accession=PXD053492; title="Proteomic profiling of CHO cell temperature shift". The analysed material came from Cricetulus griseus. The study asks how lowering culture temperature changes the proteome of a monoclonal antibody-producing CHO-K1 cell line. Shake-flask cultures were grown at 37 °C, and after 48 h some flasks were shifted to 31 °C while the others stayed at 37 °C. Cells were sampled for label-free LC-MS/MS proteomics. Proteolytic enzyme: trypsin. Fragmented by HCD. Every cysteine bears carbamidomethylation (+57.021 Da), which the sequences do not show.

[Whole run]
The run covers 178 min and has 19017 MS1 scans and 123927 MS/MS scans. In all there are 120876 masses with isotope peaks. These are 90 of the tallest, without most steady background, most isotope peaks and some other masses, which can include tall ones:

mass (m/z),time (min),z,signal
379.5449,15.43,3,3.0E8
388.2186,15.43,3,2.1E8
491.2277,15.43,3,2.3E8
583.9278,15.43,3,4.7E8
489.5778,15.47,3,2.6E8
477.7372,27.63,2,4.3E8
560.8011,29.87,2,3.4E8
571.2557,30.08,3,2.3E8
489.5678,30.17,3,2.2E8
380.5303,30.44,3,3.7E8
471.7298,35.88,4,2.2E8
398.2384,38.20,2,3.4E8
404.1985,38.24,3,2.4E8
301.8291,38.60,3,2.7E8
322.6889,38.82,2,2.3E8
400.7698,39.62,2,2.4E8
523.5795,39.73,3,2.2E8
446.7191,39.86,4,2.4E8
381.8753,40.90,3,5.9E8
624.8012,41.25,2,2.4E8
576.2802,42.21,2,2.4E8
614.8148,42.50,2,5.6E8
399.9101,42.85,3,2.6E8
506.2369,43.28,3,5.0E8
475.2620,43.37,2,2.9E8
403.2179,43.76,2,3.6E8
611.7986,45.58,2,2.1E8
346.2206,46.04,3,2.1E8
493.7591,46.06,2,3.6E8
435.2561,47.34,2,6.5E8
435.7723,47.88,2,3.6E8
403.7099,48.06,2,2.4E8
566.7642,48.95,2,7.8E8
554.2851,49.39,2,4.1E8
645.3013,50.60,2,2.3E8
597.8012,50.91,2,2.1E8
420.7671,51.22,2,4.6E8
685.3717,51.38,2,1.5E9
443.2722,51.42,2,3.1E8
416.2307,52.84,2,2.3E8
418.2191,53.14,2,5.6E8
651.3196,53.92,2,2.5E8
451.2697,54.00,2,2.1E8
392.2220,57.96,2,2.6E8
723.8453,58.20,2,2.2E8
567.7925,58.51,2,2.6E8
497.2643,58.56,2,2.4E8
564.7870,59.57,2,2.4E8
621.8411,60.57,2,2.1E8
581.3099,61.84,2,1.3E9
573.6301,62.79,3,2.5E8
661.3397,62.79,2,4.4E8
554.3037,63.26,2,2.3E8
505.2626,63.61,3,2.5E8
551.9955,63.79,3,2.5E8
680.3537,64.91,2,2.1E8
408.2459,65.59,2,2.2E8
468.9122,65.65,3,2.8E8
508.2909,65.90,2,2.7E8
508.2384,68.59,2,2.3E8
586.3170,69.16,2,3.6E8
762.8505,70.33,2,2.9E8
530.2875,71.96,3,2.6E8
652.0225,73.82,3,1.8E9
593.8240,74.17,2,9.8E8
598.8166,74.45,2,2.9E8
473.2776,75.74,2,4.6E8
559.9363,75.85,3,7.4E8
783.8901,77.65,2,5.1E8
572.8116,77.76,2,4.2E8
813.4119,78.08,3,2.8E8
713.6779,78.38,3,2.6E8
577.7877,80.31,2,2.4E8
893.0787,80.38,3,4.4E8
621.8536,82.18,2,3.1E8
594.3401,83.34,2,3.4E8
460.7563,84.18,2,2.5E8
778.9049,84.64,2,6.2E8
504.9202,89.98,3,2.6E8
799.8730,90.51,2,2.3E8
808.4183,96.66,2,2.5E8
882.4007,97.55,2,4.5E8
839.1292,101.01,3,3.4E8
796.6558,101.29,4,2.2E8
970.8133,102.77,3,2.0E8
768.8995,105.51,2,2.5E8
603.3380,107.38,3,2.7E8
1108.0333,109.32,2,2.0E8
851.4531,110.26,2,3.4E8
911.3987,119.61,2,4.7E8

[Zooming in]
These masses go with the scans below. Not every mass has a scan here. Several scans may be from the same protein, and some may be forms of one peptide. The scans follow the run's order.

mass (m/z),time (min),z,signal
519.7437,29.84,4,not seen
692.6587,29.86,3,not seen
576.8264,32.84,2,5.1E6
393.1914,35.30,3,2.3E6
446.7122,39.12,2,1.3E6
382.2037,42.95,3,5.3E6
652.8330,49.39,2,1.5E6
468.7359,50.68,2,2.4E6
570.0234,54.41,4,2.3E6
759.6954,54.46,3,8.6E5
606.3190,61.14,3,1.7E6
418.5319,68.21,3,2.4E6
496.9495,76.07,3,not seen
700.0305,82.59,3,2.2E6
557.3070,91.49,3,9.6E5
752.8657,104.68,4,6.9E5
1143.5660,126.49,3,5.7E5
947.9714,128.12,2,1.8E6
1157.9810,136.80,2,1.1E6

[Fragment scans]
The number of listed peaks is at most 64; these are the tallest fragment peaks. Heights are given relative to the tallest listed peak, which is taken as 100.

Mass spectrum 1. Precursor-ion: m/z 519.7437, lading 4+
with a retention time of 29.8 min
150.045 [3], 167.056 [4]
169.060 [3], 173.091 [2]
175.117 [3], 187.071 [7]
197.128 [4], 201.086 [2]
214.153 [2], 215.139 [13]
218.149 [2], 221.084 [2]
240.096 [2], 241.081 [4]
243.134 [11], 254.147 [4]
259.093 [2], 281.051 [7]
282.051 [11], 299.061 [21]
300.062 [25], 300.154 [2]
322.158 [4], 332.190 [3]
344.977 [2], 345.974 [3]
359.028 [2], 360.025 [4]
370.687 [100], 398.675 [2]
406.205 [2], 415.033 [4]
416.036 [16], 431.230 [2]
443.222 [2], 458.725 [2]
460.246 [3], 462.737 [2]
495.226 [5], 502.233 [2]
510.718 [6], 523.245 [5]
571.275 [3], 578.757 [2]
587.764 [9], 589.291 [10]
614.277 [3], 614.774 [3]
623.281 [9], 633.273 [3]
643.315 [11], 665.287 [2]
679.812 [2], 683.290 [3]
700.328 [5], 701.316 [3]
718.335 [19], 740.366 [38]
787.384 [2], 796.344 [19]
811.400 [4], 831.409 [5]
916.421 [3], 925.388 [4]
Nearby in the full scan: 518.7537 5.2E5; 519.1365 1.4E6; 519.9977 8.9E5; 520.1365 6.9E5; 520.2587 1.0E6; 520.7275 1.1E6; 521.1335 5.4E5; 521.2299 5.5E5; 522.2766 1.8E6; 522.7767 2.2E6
Peak labels: y2 (218.149), y3 (332.190), y4 (460.246), y5 (589.291), y6 (718.335), y7 (831.409), b7 (787.384), b8 (916.421), b8++ (458.725), b9++ (523.245), b10++ (587.764), b11++ (623.281), b12++ (679.812), y4-NH3 (443.222), y5-H2O (571.275), y6-H2O (700.328), y6-NH3 (701.316), b10-H2O++ (578.757), b11-H2O++ (614.277), b11-NH3++ (614.774)
Leading candidate: KKEENSAEEEALEEQNAK
How sure: 90%
Other candidates: none close
Source protein: Something about silencing protein 10 (Utp3, A0A061IKI3)

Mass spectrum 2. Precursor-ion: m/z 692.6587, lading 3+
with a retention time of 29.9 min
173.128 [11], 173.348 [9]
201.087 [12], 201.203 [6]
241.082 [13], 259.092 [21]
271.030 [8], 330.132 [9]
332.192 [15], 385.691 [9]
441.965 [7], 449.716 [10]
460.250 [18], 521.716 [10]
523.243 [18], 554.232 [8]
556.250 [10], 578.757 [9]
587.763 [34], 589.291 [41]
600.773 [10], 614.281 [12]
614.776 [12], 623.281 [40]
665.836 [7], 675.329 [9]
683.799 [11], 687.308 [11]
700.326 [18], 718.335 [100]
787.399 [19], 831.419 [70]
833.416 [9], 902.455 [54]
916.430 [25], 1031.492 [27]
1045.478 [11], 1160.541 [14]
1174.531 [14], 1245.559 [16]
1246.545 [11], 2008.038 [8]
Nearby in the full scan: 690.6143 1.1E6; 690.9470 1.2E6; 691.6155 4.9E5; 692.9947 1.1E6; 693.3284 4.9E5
Same neutral mass as scan 1, at another charge and at about the same time. Recurring here: scan 1's b9++, b10++, b11++, y3, y4, y5, y6 and y7.
Peak labels: y3 (332.192), y4 (460.250), y5 (589.291), y6 (718.335), y7 (831.419), y8 (902.455), y9 (1031.492), y10 (1160.541), b7 (787.399), b8 (916.430), b9 (1045.478), b9++ (523.243), b10++ (587.763), b11 (1245.559), b11++ (623.281), y6-H2O (700.326), b8-H2O++ (449.716), b10-H2O++ (578.757), b11-H2O++ (614.281), int. AE (201.087), int. EE-H2O (241.082), int. EE (259.092)
Leading candidate: KKEENSAEEEALEEQNAK
How sure: 99%
Other candidates: none close
Source protein: Something about silencing protein 10 (Utp3, A0A061IKI3)

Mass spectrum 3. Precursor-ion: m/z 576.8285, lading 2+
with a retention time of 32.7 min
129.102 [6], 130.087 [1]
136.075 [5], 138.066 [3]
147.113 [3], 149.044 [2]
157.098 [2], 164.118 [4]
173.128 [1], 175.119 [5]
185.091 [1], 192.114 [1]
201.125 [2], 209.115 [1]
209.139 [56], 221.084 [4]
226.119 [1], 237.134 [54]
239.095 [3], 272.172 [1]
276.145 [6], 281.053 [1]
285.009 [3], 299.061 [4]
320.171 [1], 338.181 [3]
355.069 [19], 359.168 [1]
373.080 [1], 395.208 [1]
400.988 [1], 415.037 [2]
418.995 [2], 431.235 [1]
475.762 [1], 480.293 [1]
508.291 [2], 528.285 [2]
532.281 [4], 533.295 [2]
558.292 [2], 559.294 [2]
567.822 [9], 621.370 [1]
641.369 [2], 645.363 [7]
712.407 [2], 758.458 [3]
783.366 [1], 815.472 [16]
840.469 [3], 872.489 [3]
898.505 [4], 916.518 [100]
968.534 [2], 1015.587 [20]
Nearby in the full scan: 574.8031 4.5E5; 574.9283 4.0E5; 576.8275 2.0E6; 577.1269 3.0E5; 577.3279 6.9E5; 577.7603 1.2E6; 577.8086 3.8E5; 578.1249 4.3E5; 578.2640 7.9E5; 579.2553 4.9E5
Peak labels: y1 (175.119), y4 (431.235), y5 (532.281), y6 (645.363), y8 (815.472), y9 (916.518), y10 (1015.587), b2 (237.134), b3 (338.181), b5 (508.291), b6 (621.370), y9-H2O (898.505), b3-H2O (320.171), a2 (209.139), a5 (480.293), precursor-H2O++ (567.822), int. VT-CO (173.128), int. VT (201.125)
Leading candidate: HVTGIITQGAR
How sure: 99%
Other candidates: none close
Source protein: Lactadherin isoform X5 (Mfge8, A0A9J7JJT4)

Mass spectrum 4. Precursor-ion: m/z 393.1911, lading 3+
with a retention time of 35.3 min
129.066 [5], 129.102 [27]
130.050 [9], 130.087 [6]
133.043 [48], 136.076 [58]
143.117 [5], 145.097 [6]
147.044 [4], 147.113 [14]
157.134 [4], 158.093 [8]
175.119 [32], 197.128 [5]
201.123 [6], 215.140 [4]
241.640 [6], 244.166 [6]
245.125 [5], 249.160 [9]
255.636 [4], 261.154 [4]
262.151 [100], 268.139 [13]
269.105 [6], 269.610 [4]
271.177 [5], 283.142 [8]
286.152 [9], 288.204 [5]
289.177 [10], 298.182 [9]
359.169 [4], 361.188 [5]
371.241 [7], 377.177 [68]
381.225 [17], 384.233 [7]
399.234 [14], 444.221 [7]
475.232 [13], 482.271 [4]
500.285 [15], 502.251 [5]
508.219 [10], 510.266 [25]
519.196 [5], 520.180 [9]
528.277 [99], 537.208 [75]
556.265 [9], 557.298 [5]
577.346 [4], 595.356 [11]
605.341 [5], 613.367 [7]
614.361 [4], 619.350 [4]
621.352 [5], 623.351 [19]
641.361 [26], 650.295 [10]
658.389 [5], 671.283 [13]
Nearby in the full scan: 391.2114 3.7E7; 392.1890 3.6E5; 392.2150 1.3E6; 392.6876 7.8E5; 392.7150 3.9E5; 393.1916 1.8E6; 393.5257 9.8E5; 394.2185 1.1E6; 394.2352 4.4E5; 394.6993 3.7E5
Peak labels: y1 (175.119), y2 (262.151), y3 (377.177), y4 (537.208), y4++ (269.105), y5 (650.295), b2 (286.152), b3 (399.234), b4 (528.277), b5 (641.361), y1-NH3 (158.093), y2-NH3 (245.125), y3-H2O (359.169), y4-H2O (519.196), y4-NH3 (520.180), b2-H2O (268.139), b3-H2O (381.225), b4-H2O (510.266), b4-H2O++ (255.636), b5-H2O (623.351), a3 (371.241), a4 (500.285), a5 (613.367), imm. C(cam) (133.043)
Leading candidate: ERLELCDSR
How sure: 99%
Other candidates: none close
Source protein: Cytochrome b-c1 complex subunit 6, mitochondrial (I79_002935, G3GYN0)

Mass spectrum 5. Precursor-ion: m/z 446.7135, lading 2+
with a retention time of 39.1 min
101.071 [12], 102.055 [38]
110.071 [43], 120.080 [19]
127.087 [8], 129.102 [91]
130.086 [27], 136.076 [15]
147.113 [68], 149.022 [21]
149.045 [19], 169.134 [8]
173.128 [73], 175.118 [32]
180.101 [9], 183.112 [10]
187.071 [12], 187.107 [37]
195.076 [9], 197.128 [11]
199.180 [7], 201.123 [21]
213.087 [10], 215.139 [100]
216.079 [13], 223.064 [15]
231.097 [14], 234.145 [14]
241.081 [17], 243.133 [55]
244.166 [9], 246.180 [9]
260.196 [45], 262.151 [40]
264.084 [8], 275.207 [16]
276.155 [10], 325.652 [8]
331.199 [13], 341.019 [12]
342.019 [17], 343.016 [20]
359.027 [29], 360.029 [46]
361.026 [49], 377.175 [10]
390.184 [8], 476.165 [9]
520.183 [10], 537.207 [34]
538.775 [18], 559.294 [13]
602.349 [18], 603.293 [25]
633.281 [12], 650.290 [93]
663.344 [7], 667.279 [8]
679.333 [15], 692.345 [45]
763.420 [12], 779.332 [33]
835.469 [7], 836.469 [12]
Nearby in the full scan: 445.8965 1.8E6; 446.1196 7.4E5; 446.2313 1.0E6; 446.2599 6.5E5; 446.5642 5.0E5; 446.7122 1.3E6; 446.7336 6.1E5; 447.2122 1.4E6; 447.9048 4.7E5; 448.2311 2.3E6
Relative to scan 4, the neutral mass is about 285.14 Da lighter. Shared peaks include that scan's y1, y2, y3, y4 and y5. Shifted by that mass: that scan's b4 to 243.133 (b2 here).
Peak labels: y1 (175.118), y2 (262.151), y3 (377.175), y4 (537.207), y5 (650.290), y5++ (325.652), y6 (779.332), b2 (243.133), y4-NH3 (520.183), a2 (215.139), imm. E (102.055)
Leading candidate: LELCDSR
How sure: 99%
Other candidates: none close
Source protein: Cytochrome b-c1 complex subunit 6, mitochondrial (I79_002935, G3GYN0)

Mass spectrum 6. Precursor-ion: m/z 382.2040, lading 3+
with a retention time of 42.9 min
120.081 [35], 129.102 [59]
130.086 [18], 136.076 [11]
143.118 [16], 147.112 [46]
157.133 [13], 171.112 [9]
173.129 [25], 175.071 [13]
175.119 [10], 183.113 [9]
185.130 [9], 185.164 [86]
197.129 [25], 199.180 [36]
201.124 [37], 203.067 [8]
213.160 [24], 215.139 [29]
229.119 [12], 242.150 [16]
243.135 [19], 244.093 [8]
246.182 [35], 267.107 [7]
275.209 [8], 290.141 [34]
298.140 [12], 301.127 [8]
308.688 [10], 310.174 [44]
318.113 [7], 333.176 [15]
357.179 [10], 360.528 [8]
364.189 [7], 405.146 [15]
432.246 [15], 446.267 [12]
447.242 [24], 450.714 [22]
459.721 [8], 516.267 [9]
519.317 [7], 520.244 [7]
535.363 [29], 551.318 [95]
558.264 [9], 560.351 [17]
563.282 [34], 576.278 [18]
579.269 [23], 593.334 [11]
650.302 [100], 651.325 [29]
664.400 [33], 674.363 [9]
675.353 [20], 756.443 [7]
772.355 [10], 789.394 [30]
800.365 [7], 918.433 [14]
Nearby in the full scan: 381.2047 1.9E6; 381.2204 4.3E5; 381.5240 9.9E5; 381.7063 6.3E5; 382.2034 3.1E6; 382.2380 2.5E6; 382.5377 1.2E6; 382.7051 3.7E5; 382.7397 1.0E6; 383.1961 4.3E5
Peak labels: y1 (147.112), y2 (310.174), y3 (447.242), y4 (576.278), y5 (675.353), y6 (789.394), y7 (918.433), y7++ (459.721), y8++ (516.267), y1-H2O (129.102), y1-NH3 (130.086), y4-H2O (558.264), y6-NH3 (772.355), y7-H2O++ (450.714), b5-H2O (551.318), a2 (199.180), int. LEN (357.179), imm. Y (136.076)
Leading candidate: ILENVEHYK
How sure: 99%
Other candidates: none close
Source protein: Alpha-1,3/1,6-mannosyltransferase ALG2 (Alg2, A0A3L7I4P5)

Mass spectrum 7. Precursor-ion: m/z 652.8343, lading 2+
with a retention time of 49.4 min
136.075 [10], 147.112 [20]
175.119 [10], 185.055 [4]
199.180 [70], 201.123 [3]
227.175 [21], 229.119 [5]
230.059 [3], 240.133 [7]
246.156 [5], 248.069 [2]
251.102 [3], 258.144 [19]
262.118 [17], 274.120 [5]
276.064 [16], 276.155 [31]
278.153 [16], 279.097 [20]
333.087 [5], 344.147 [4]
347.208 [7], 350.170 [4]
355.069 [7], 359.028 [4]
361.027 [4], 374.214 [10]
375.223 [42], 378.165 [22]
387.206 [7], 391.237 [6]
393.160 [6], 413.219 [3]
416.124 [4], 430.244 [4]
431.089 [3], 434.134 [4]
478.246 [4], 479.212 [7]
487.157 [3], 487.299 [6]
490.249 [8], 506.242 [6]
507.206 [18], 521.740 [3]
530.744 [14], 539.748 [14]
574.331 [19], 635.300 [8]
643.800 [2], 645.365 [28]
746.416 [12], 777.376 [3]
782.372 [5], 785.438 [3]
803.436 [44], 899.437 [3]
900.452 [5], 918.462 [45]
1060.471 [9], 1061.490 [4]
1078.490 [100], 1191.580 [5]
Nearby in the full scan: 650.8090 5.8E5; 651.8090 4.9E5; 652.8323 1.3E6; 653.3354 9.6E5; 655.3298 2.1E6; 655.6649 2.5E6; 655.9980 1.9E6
Peak labels: y1 (175.119), y2 (246.156), y3 (374.214), y4 (487.299), y5 (574.331), y6 (645.365), y7 (746.416), y8 (803.436), y9 (918.462), y10 (1078.490), y10++ (539.748), y11 (1191.580), b2 (227.175), b3 (387.206), y9-H2O (900.452), y10-H2O++ (530.744), a2 (199.180), int. SI (201.123), int. CD-CO (248.069), int. IC (274.120), int. CD (276.064), int. CDG (333.087), int. CDGT (434.134)
Leading candidate: IICDGTASIQAR
How sure: 99%
Other candidates: none close
Source protein: Interferon-related developmental regulator 1 (Ifrd1, A0A8C2MY80)

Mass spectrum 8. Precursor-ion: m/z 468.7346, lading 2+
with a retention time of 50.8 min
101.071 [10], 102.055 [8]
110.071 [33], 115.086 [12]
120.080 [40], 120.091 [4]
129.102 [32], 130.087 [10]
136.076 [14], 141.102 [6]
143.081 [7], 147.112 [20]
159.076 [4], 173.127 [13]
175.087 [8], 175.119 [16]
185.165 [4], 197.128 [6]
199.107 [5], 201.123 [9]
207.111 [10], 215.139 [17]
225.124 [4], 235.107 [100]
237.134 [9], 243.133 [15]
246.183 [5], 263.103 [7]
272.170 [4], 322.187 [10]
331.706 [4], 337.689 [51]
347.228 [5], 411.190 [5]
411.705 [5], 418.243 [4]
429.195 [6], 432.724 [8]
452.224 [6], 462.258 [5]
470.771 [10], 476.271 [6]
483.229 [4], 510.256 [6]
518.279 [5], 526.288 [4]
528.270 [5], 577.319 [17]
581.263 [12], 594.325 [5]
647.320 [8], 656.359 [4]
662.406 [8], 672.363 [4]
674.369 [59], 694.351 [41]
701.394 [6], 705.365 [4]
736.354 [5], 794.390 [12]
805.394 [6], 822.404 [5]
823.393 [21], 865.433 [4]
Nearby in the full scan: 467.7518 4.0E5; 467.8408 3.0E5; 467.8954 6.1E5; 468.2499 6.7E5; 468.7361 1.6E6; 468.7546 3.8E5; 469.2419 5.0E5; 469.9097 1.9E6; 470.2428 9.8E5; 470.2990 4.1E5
Peak labels: y1 (147.112), y2 (246.183), y3 (347.228), y4 (476.271), y5 (577.319), y6 (674.369), y6++ (337.689), b2 (263.103), y1-H2O (129.102), y1-NH3 (130.087), y6-H2O (656.359), a2 (235.107), int. TV-CO (173.127), int. PT (199.107), int. TV (201.123), int. PTET (429.195), int. PTETV (528.270), imm. E (102.055), imm. F (120.080)
Leading candidate: DFPTETVK
How sure: 99%
Other candidates: none close
Source protein: Interferon-related developmental regulator 1 (Ifrd1, A0A8C2MY80)

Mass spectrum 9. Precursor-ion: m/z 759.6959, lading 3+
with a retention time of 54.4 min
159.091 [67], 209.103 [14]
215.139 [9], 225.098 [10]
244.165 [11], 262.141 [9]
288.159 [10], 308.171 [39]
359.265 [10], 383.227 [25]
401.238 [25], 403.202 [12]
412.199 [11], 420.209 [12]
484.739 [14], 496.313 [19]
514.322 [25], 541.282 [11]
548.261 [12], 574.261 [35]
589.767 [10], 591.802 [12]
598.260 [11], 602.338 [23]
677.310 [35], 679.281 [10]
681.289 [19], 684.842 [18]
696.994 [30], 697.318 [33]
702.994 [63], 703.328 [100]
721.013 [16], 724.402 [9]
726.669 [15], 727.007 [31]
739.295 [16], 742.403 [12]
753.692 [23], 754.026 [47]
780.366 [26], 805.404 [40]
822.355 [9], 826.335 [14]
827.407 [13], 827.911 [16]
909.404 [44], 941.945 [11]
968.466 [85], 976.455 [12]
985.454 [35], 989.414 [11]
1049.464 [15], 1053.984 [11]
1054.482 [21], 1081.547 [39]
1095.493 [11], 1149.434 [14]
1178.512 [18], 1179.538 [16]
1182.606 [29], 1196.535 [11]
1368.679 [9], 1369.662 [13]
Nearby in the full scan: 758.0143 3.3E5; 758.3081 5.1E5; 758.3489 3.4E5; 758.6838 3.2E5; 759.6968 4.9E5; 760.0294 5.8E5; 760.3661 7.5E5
Peak labels: y2 (262.141), y4 (420.209), y5 (548.261), y6 (677.310), y7 (805.404), y7++ (403.202), y8 (968.466), y8++ (484.739), y9 (1081.547), y9++ (541.282), y10 (1182.606), y10++ (591.802), y11 (1368.679), y11++ (684.842), y14++ (827.407), y16++ (941.945), y17++ (985.454), y18++ (1053.984), y18+++ (702.994), y19+++ (726.669), b3 (308.171), b7 (681.289), b8 (780.366), b9 (909.404), b10 (1095.493), b11 (1196.535), y17-H2O++ (976.455), b11-H2O (1178.512), b11-H2O++ (589.767), precursor-H2O+++ (753.692), precursor-NH3+++ (754.026), int. AH (209.103), int. TI (215.139), int. HS (225.098), imm. W (159.091), y18+++ 13C (703.328), y19+++ 13C (727.007), y14++ 13C (827.911), y18++ 13C (1054.482)
Leading candidate: VAHSNDGVEWTIYKEQGTDK
How sure: 99%
Other candidates: none close
Source protein: Lactadherin isoform X5 (Mfge8, A0A9J7JJT4)

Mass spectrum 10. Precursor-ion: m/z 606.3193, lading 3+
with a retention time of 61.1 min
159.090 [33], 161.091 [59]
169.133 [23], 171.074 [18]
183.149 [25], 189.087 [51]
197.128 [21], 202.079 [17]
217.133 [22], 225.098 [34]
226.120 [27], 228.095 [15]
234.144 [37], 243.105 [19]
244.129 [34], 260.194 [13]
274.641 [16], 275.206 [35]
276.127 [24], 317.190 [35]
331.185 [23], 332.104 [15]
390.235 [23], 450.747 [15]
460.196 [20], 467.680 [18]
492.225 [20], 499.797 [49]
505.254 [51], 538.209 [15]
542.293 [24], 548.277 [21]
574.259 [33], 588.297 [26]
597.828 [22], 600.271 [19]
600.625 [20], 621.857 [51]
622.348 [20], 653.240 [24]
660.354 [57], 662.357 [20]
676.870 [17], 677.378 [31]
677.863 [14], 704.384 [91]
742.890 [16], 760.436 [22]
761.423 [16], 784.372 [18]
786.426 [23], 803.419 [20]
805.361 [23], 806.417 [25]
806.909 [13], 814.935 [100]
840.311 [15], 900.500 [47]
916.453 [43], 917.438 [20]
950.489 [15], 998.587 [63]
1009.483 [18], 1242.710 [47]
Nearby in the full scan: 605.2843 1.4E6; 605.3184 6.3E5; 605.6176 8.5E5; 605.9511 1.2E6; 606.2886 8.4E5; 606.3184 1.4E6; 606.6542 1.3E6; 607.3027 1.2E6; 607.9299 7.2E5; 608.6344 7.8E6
Peak labels: y2 (234.144), y6 (660.354), y9 (998.587), y9++ (499.797), y11 (1242.710), y11++ (621.857), y14++ (786.426), y15++ (814.935), b2 (189.087), y12-NH3++ (677.378), y15-NH3++ (806.417), b2-H2O (171.074), b3-H2O (228.095), a2 (161.091)
Leading candidate: STGSNQPFPIKPLSESK
How sure: 90%
Other candidates: none close
Source protein: Palmitoyltransferase (Zdhhc20, A0A8C2M959)

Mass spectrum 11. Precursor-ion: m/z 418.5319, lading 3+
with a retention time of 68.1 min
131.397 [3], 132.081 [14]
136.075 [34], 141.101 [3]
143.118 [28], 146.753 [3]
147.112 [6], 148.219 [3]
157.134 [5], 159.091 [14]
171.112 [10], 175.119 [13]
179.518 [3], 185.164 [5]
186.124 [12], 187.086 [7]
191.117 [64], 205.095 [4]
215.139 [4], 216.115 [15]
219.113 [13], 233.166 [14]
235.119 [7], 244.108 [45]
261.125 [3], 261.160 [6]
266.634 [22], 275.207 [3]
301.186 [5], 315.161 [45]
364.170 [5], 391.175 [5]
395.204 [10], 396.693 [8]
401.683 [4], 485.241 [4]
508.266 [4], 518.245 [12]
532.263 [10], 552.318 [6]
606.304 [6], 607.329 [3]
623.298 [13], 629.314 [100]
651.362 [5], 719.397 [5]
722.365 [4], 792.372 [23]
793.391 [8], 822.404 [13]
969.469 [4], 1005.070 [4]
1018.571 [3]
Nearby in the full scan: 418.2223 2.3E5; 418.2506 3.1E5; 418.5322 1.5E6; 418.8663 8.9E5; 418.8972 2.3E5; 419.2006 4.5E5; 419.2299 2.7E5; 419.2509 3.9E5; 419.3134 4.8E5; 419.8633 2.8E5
Peak labels: y1 (175.119), y3 (395.204), y4 (532.263), y4++ (266.634), y5 (629.314), y5++ (315.161), y6 (792.372), y6++ (396.693), y8++ (518.245), b2 (219.113), a2 (191.117), int. FG (205.095), int. GW-CO (216.115), int. PH (235.119), int. GW (244.108), int. YP (261.125), int. FGW (391.175), imm. Y (136.075), imm. W (159.091)
Leading candidate: AFGWYPHYGR
How sure: 99%
Other candidates: none close
Source protein: Lactadherin isoform X5 (Mfge8, A0A9J7JJT4)

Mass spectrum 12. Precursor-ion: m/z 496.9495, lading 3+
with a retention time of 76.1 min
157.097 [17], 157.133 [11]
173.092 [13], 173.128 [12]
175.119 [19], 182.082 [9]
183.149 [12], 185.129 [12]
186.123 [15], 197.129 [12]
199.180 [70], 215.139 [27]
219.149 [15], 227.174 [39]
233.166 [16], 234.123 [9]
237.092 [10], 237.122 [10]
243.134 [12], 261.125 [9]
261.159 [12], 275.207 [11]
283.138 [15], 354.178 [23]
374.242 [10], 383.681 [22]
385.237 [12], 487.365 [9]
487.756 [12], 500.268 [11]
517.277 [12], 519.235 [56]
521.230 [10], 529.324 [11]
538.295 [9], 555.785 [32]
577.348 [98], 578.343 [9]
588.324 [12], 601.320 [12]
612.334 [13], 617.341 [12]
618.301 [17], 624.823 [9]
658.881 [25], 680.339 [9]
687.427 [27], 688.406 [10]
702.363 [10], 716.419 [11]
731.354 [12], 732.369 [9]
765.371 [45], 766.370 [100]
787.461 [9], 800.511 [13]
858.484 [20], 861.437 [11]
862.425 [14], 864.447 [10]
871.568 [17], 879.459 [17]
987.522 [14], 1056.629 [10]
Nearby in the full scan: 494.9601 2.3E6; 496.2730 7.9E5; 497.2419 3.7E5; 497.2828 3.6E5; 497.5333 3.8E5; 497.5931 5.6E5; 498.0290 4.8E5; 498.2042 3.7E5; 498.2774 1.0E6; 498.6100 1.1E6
Peak labels: y2 (275.207), y4 (487.365), y6 (687.427), y7 (800.511), y8 (871.568), y10 (1056.629), y11++ (577.348), y11+++ (385.237), y12++ (658.881), b2 (173.092)
Leading candidate: ATYPGQAIAEVLKK
How sure: 99%
Other candidates: none close
Source protein: Lactadherin isoform X5 (Mfge8, A0A9J7JJT4)

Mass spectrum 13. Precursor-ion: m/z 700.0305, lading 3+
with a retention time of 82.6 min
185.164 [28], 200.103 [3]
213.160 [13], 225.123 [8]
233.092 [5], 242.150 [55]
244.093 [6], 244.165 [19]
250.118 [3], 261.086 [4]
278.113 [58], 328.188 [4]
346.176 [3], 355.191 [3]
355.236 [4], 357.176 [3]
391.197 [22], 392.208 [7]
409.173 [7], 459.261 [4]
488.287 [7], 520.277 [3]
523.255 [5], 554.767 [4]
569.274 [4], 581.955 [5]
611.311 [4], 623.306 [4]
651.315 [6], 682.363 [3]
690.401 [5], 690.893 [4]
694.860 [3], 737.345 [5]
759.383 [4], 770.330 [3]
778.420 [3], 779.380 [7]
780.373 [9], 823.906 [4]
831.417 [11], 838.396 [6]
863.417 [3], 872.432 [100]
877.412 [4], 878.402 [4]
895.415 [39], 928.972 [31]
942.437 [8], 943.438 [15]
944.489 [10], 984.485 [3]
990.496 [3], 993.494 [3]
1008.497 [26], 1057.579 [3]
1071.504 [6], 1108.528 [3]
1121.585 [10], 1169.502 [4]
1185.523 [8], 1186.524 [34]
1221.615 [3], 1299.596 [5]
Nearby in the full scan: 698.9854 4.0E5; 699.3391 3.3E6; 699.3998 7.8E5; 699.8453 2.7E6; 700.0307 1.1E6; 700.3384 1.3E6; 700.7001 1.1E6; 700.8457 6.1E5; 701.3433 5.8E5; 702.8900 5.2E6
Peak labels: y4 (392.208), y5 (523.255), y8 (778.420), y13++ (694.860), y14++ (759.383), y15++ (823.906), y16++ (872.432), y16+++ (581.955), y17++ (928.972), b2 (242.150), b3 (355.236), b10 (1221.615), b10++ (611.311), y16-H2O++ (863.417), y18-NH3++ (984.485), b2-NH3 (225.123), int. IMT (346.176), int. PEEERE (770.330)
Leading candidate: LQIPEEEREPVAAIMTGSK
How sure: 99%
Other candidates: none close
Source protein: Protein regulator of cytokinesis 1 isoform X1 (Prc1, A0A9J7FMG0)

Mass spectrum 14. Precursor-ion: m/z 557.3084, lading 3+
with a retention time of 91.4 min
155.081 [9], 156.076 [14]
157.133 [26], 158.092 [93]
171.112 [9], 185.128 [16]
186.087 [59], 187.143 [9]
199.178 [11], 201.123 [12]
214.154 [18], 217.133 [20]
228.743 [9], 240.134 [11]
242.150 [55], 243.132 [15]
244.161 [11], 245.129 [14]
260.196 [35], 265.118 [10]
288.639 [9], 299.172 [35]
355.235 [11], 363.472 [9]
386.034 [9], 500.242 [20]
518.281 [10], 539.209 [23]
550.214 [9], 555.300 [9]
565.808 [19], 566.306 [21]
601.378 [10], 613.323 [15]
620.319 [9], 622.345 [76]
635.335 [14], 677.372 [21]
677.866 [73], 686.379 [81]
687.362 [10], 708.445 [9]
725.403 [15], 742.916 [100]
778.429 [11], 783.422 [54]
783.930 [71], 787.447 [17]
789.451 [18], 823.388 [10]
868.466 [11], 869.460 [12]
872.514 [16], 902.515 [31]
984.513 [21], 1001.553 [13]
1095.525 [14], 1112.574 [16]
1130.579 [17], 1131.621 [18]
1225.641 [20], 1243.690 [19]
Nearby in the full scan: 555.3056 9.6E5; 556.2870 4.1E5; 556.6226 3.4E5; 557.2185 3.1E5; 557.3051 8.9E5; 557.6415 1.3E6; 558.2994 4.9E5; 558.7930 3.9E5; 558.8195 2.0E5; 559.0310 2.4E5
Peak labels: y2 (260.196), y4 (518.281), y8 (1001.553), y9++ (565.808), y10 (1243.690), y10++ (622.345), y11++ (686.379), y12++ (742.916), y13++ (778.429), b2 (186.087), b3 (299.172), y9-H2O (1112.574), y11-H2O++ (677.372), y11-NH3++ (677.866), a2 (158.092), int. AL-CO (157.133), int. AL (185.128), int. LQ-CO (214.154), int. LQ (242.150), int. LE (243.132), int. LQL (355.235), int. EVDR (500.242), y9++ 13C (566.306)
Leading candidate: NALQLEVDRLEELK
How sure: 99%
Other candidates: none close
Source protein: Protein regulator of cytokinesis 1 isoform X1 (Prc1, A0A9J7FMG0)

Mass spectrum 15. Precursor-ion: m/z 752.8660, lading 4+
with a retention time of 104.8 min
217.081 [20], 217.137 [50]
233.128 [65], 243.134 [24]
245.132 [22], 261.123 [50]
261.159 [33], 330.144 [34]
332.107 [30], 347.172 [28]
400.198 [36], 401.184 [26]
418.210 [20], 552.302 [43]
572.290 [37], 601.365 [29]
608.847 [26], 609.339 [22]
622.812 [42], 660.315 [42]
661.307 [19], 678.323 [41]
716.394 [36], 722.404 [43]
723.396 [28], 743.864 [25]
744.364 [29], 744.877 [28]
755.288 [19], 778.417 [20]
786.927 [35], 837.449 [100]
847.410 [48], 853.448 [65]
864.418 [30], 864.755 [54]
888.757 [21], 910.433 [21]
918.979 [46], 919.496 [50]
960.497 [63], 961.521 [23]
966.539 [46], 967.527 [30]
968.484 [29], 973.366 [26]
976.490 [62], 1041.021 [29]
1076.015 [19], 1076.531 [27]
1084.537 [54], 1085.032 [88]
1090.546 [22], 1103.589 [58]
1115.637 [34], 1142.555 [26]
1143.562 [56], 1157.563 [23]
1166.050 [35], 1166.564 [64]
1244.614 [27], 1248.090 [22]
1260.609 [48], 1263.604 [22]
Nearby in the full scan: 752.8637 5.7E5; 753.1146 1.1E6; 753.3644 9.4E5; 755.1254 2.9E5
Peak labels: y5 (601.365), y6 (716.394), y7 (853.448), y8 (966.539), y9 (1103.589), y9++ (552.302), y10++ (608.847), y12++ (722.404), y13++ (786.927), y14++ (837.449), y15++ (918.979), y16++ (976.490), y17++ (1041.021), y18++ (1084.537), y19++ (1166.050), y21+++ (864.418), b3 (347.172), b4 (418.210), b6 (678.323), y13-NH3++ (778.417), y18-NH3++ (1076.015), y19-NH3++ (1157.563), b3-NH3 (330.144), b4-H2O (400.198), b4-NH3 (401.184), b6-H2O (660.315), b6-NH3 (661.307), int. SE (217.081), int. PY-CO (233.128), int. EI (243.134), int. PY (261.123), int. SED (332.107), int. PYYSED (755.288), y21+++ 13C (864.755), y18++ 13C (1085.032)
Leading candidate: QAFAPYYSEDYTENLLHLHDAEIIR
How sure: 99%
Other candidates: none close
Source protein: Protein regulator of cytokinesis 1 isoform X1 (Prc1, A0A9J7FMG0)

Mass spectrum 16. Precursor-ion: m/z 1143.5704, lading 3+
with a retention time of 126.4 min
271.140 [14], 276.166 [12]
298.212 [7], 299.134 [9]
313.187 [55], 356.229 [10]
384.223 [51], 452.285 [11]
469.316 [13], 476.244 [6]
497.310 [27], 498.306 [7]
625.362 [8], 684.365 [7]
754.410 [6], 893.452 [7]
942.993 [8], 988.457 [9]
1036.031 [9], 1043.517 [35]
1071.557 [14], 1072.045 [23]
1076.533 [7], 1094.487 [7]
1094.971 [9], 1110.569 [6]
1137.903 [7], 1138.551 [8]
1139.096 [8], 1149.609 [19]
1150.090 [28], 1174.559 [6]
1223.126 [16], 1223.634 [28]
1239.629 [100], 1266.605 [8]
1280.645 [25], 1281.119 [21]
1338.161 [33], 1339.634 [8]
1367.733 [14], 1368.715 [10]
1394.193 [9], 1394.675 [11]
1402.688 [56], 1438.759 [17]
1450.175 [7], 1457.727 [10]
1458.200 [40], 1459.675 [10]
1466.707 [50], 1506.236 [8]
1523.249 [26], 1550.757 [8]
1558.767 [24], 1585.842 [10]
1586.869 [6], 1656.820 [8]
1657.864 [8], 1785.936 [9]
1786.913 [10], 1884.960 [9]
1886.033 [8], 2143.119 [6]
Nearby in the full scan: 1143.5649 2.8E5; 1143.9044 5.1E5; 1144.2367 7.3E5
Peak labels: y2 (276.166), y4 (476.244), y9 (1043.517), y11 (1239.629), y12 (1367.733), y12++ (684.365), y13 (1438.759), y14 (1585.842), y16 (1785.936), y16++ (893.452), y17 (1884.960), y17++ (942.993), y18++ (1036.031), y19++ (1071.557), y21++ (1149.609), y22++ (1223.126), y23++ (1280.645), y24++ (1338.161), y25++ (1402.688), y26++ (1466.707), y27++ (1523.249), y28++ (1558.767), b3 (313.187), b4 (384.223), b5 (497.310), b6 (625.362), b7 (754.410), y26-H2O++ (1457.727), y26-NH3++ (1458.200), a4 (356.229), a5 (469.316), precursor-NH3+++ (1137.903), int. AQA (271.140), y22++ 13C (1223.634)
Leading candidate: LAQALQEDDFGVAWVEAFAKPVPQVNEAETR
How sure: 99%
Other candidates: none close
Source protein: Something about silencing protein 10 (Utp3, A0A061IKI3)

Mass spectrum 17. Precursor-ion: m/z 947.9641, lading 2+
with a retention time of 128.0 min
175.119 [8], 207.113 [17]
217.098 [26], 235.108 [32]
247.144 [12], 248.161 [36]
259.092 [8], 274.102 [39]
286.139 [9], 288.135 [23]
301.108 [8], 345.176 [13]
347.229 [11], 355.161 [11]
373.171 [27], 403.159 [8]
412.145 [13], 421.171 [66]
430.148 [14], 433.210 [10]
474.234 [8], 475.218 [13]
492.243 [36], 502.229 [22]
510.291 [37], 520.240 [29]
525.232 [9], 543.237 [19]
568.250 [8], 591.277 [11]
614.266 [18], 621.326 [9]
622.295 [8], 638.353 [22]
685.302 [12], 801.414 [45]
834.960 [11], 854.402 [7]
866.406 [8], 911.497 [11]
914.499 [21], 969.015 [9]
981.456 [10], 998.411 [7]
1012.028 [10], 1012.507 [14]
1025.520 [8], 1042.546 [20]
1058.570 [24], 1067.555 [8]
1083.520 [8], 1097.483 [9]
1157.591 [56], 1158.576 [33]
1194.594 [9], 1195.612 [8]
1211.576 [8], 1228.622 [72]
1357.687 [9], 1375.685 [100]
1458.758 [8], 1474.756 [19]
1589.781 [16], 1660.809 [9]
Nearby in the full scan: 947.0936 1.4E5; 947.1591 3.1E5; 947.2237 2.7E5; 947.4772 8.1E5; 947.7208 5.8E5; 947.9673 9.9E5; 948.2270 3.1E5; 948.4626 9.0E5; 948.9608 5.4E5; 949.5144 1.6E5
Peak labels: y2 (248.161), y3 (347.229), y4 (510.291), y5 (638.353), y6 (801.414), y7 (914.499), y8 (1042.546), y9 (1157.591), y10 (1228.622), y11 (1375.685), y12 (1474.756), y13 (1589.781), y14 (1660.809), b2 (235.108), b4 (421.171), b5 (520.240), y5-NH3 (621.326), y8-NH3 (1025.520), y11-H2O (1357.687), b2-H2O (217.098), b3-H2O (288.135), b4-H2O (403.159), b5-H2O (502.229), a2 (207.113), a5 (492.243), int. VF (247.144), int. SAD (274.102), int. ADV (286.139), int. SADV (373.171), int. ADVF (433.210)
Leading candidate: FSADVFADQLYQYVTK
How sure: 99%
Other candidates: none close
Source protein: Alpha-1,3/1,6-mannosyltransferase ALG2 (Alg2, A0A3L7I4P5)

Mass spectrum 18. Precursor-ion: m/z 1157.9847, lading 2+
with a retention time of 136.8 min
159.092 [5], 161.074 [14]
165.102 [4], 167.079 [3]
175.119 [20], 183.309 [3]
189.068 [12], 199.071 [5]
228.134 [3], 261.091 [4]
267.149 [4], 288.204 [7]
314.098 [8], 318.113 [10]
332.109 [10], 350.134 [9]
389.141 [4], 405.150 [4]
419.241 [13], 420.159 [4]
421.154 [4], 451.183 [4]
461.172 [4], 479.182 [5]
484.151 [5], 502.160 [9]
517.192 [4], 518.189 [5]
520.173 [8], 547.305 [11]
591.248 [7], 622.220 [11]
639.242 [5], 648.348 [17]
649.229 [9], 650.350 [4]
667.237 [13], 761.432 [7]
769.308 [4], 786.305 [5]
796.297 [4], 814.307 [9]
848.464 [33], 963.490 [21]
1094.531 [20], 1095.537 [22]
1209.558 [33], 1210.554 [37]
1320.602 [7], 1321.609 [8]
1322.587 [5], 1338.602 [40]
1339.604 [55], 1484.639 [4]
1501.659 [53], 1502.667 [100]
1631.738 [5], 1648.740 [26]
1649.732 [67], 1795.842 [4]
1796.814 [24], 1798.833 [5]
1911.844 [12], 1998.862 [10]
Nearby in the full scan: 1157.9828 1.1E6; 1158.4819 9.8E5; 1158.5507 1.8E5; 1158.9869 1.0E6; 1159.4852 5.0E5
Peak labels: y1 (175.119), y2 (288.204), y3 (419.241), y4 (547.305), y5 (648.348), y6 (761.432), y7 (848.464), y8 (963.490), y9 (1094.531), y10 (1209.558), y11 (1338.602), y12 (1501.659), y13 (1648.740), b2 (189.068), b3 (318.113), b5 (520.173), b6 (667.237), b7 (814.307), y11-H2O (1320.602), y12-NH3 (1484.639), b5-H2O (502.160), b6-H2O (649.229), b7-H2O (796.297), a2 (161.074), a6 (639.242), int. ME (261.091), int. ESD-H2O (314.098), int. ESD (332.109), int. SDF (350.134), y9 13C (1095.537), y10 13C (1210.554), y11-H2O 13C (1321.609), y11 13C (1339.604)
Leading candidate: GMESDFFYEDMDSLTQMLR
How sure: 99%
Other candidates: none close
Source protein: Interferon-related developmental regulator 1 (Ifrd1, A0A8C2MY80)

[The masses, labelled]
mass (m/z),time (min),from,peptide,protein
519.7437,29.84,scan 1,KKEENSAEEEALEEQNAK,Utp3
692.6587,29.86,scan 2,KKEENSAEEEALEEQNAK,Utp3
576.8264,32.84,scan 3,HVTGIITQGAR,Mfge8
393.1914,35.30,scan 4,ERLELCDSR,"Cytochrome b-c1 complex subunit 6, mitochondrial (G3GYN0)"
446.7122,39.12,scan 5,LELCDSR,"Cytochrome b-c1 complex subunit 6, mitochondrial (G3GYN0)"
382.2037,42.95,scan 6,ILENVEHYK,Alg2
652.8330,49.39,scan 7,IICDGTASIQAR,Ifrd1
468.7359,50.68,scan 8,DFPTETVK,Ifrd1
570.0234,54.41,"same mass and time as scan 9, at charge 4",VAHSNDGVEWTIYKEQGTDK,Mfge8
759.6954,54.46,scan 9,VAHSNDGVEWTIYKEQGTDK,Mfge8
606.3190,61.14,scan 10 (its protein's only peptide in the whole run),STGSNQPFPIKPLSESK,Zdhhc20 (rests on one peptide)
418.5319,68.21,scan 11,AFGWYPHYGR,Mfge8
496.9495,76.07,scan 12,ATYPGQAIAEVLKK,Mfge8
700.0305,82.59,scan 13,LQIPEEEREPVAAIMTGSK,Prc1
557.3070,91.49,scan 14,NALQLEVDRLEELK,Prc1
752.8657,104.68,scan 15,QAFAPYYSEDYTENLLHLHDAEIIR,Prc1
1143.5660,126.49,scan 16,LAQALQEDDFGVAWVEAFAKPVPQVNEAETR,Utp3
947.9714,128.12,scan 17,FSADVFADQLYQYVTK,Alg2
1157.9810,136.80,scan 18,GMESDFFYEDMDSLTQMLR,Ifrd1

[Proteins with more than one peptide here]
- Scans 1, 2 and 16: 2 peptides of Something about silencing protein 10 (Utp3, A0A061IKI3). These scans cover residues 172-202 and 387-404 of its 475 residues.
- Scans 3, 9, 11 and 12: 4 peptides of Lactadherin isoform X5 (Mfge8, A0A9J7JJT4). These scans cover residues 116-129, 364-373, 403-413 and 426-445 of its 490 residues.
- Scans 4 and 5: 2 peptides of Cytochrome b-c1 complex subunit 6, mitochondrial (I79_002935, G3GYN0). These scans cover residues 39-47 of its 113 residues.
- Scans 6 and 17: 2 peptides of Alpha-1,3/1,6-mannosyltransferase ALG2 (Alg2, A0A3L7I4P5). These scans cover residues 274-282 and 398-413 of its 415 residues.
- Scans 7, 8 and 18: 3 peptides of Interferon-related developmental regulator 1 (Ifrd1, A0A8C2MY80). These scans cover residues 174-185, 297-315 and 348-355 of its 449 residues.
- Scans 13, 14 and 15: 3 peptides of Protein regulator of cytokinesis 1 isoform X1 (Prc1, A0A9J7FMG0). These scans cover residues 250-268, 273-286 and 316-340 of its 620 residues.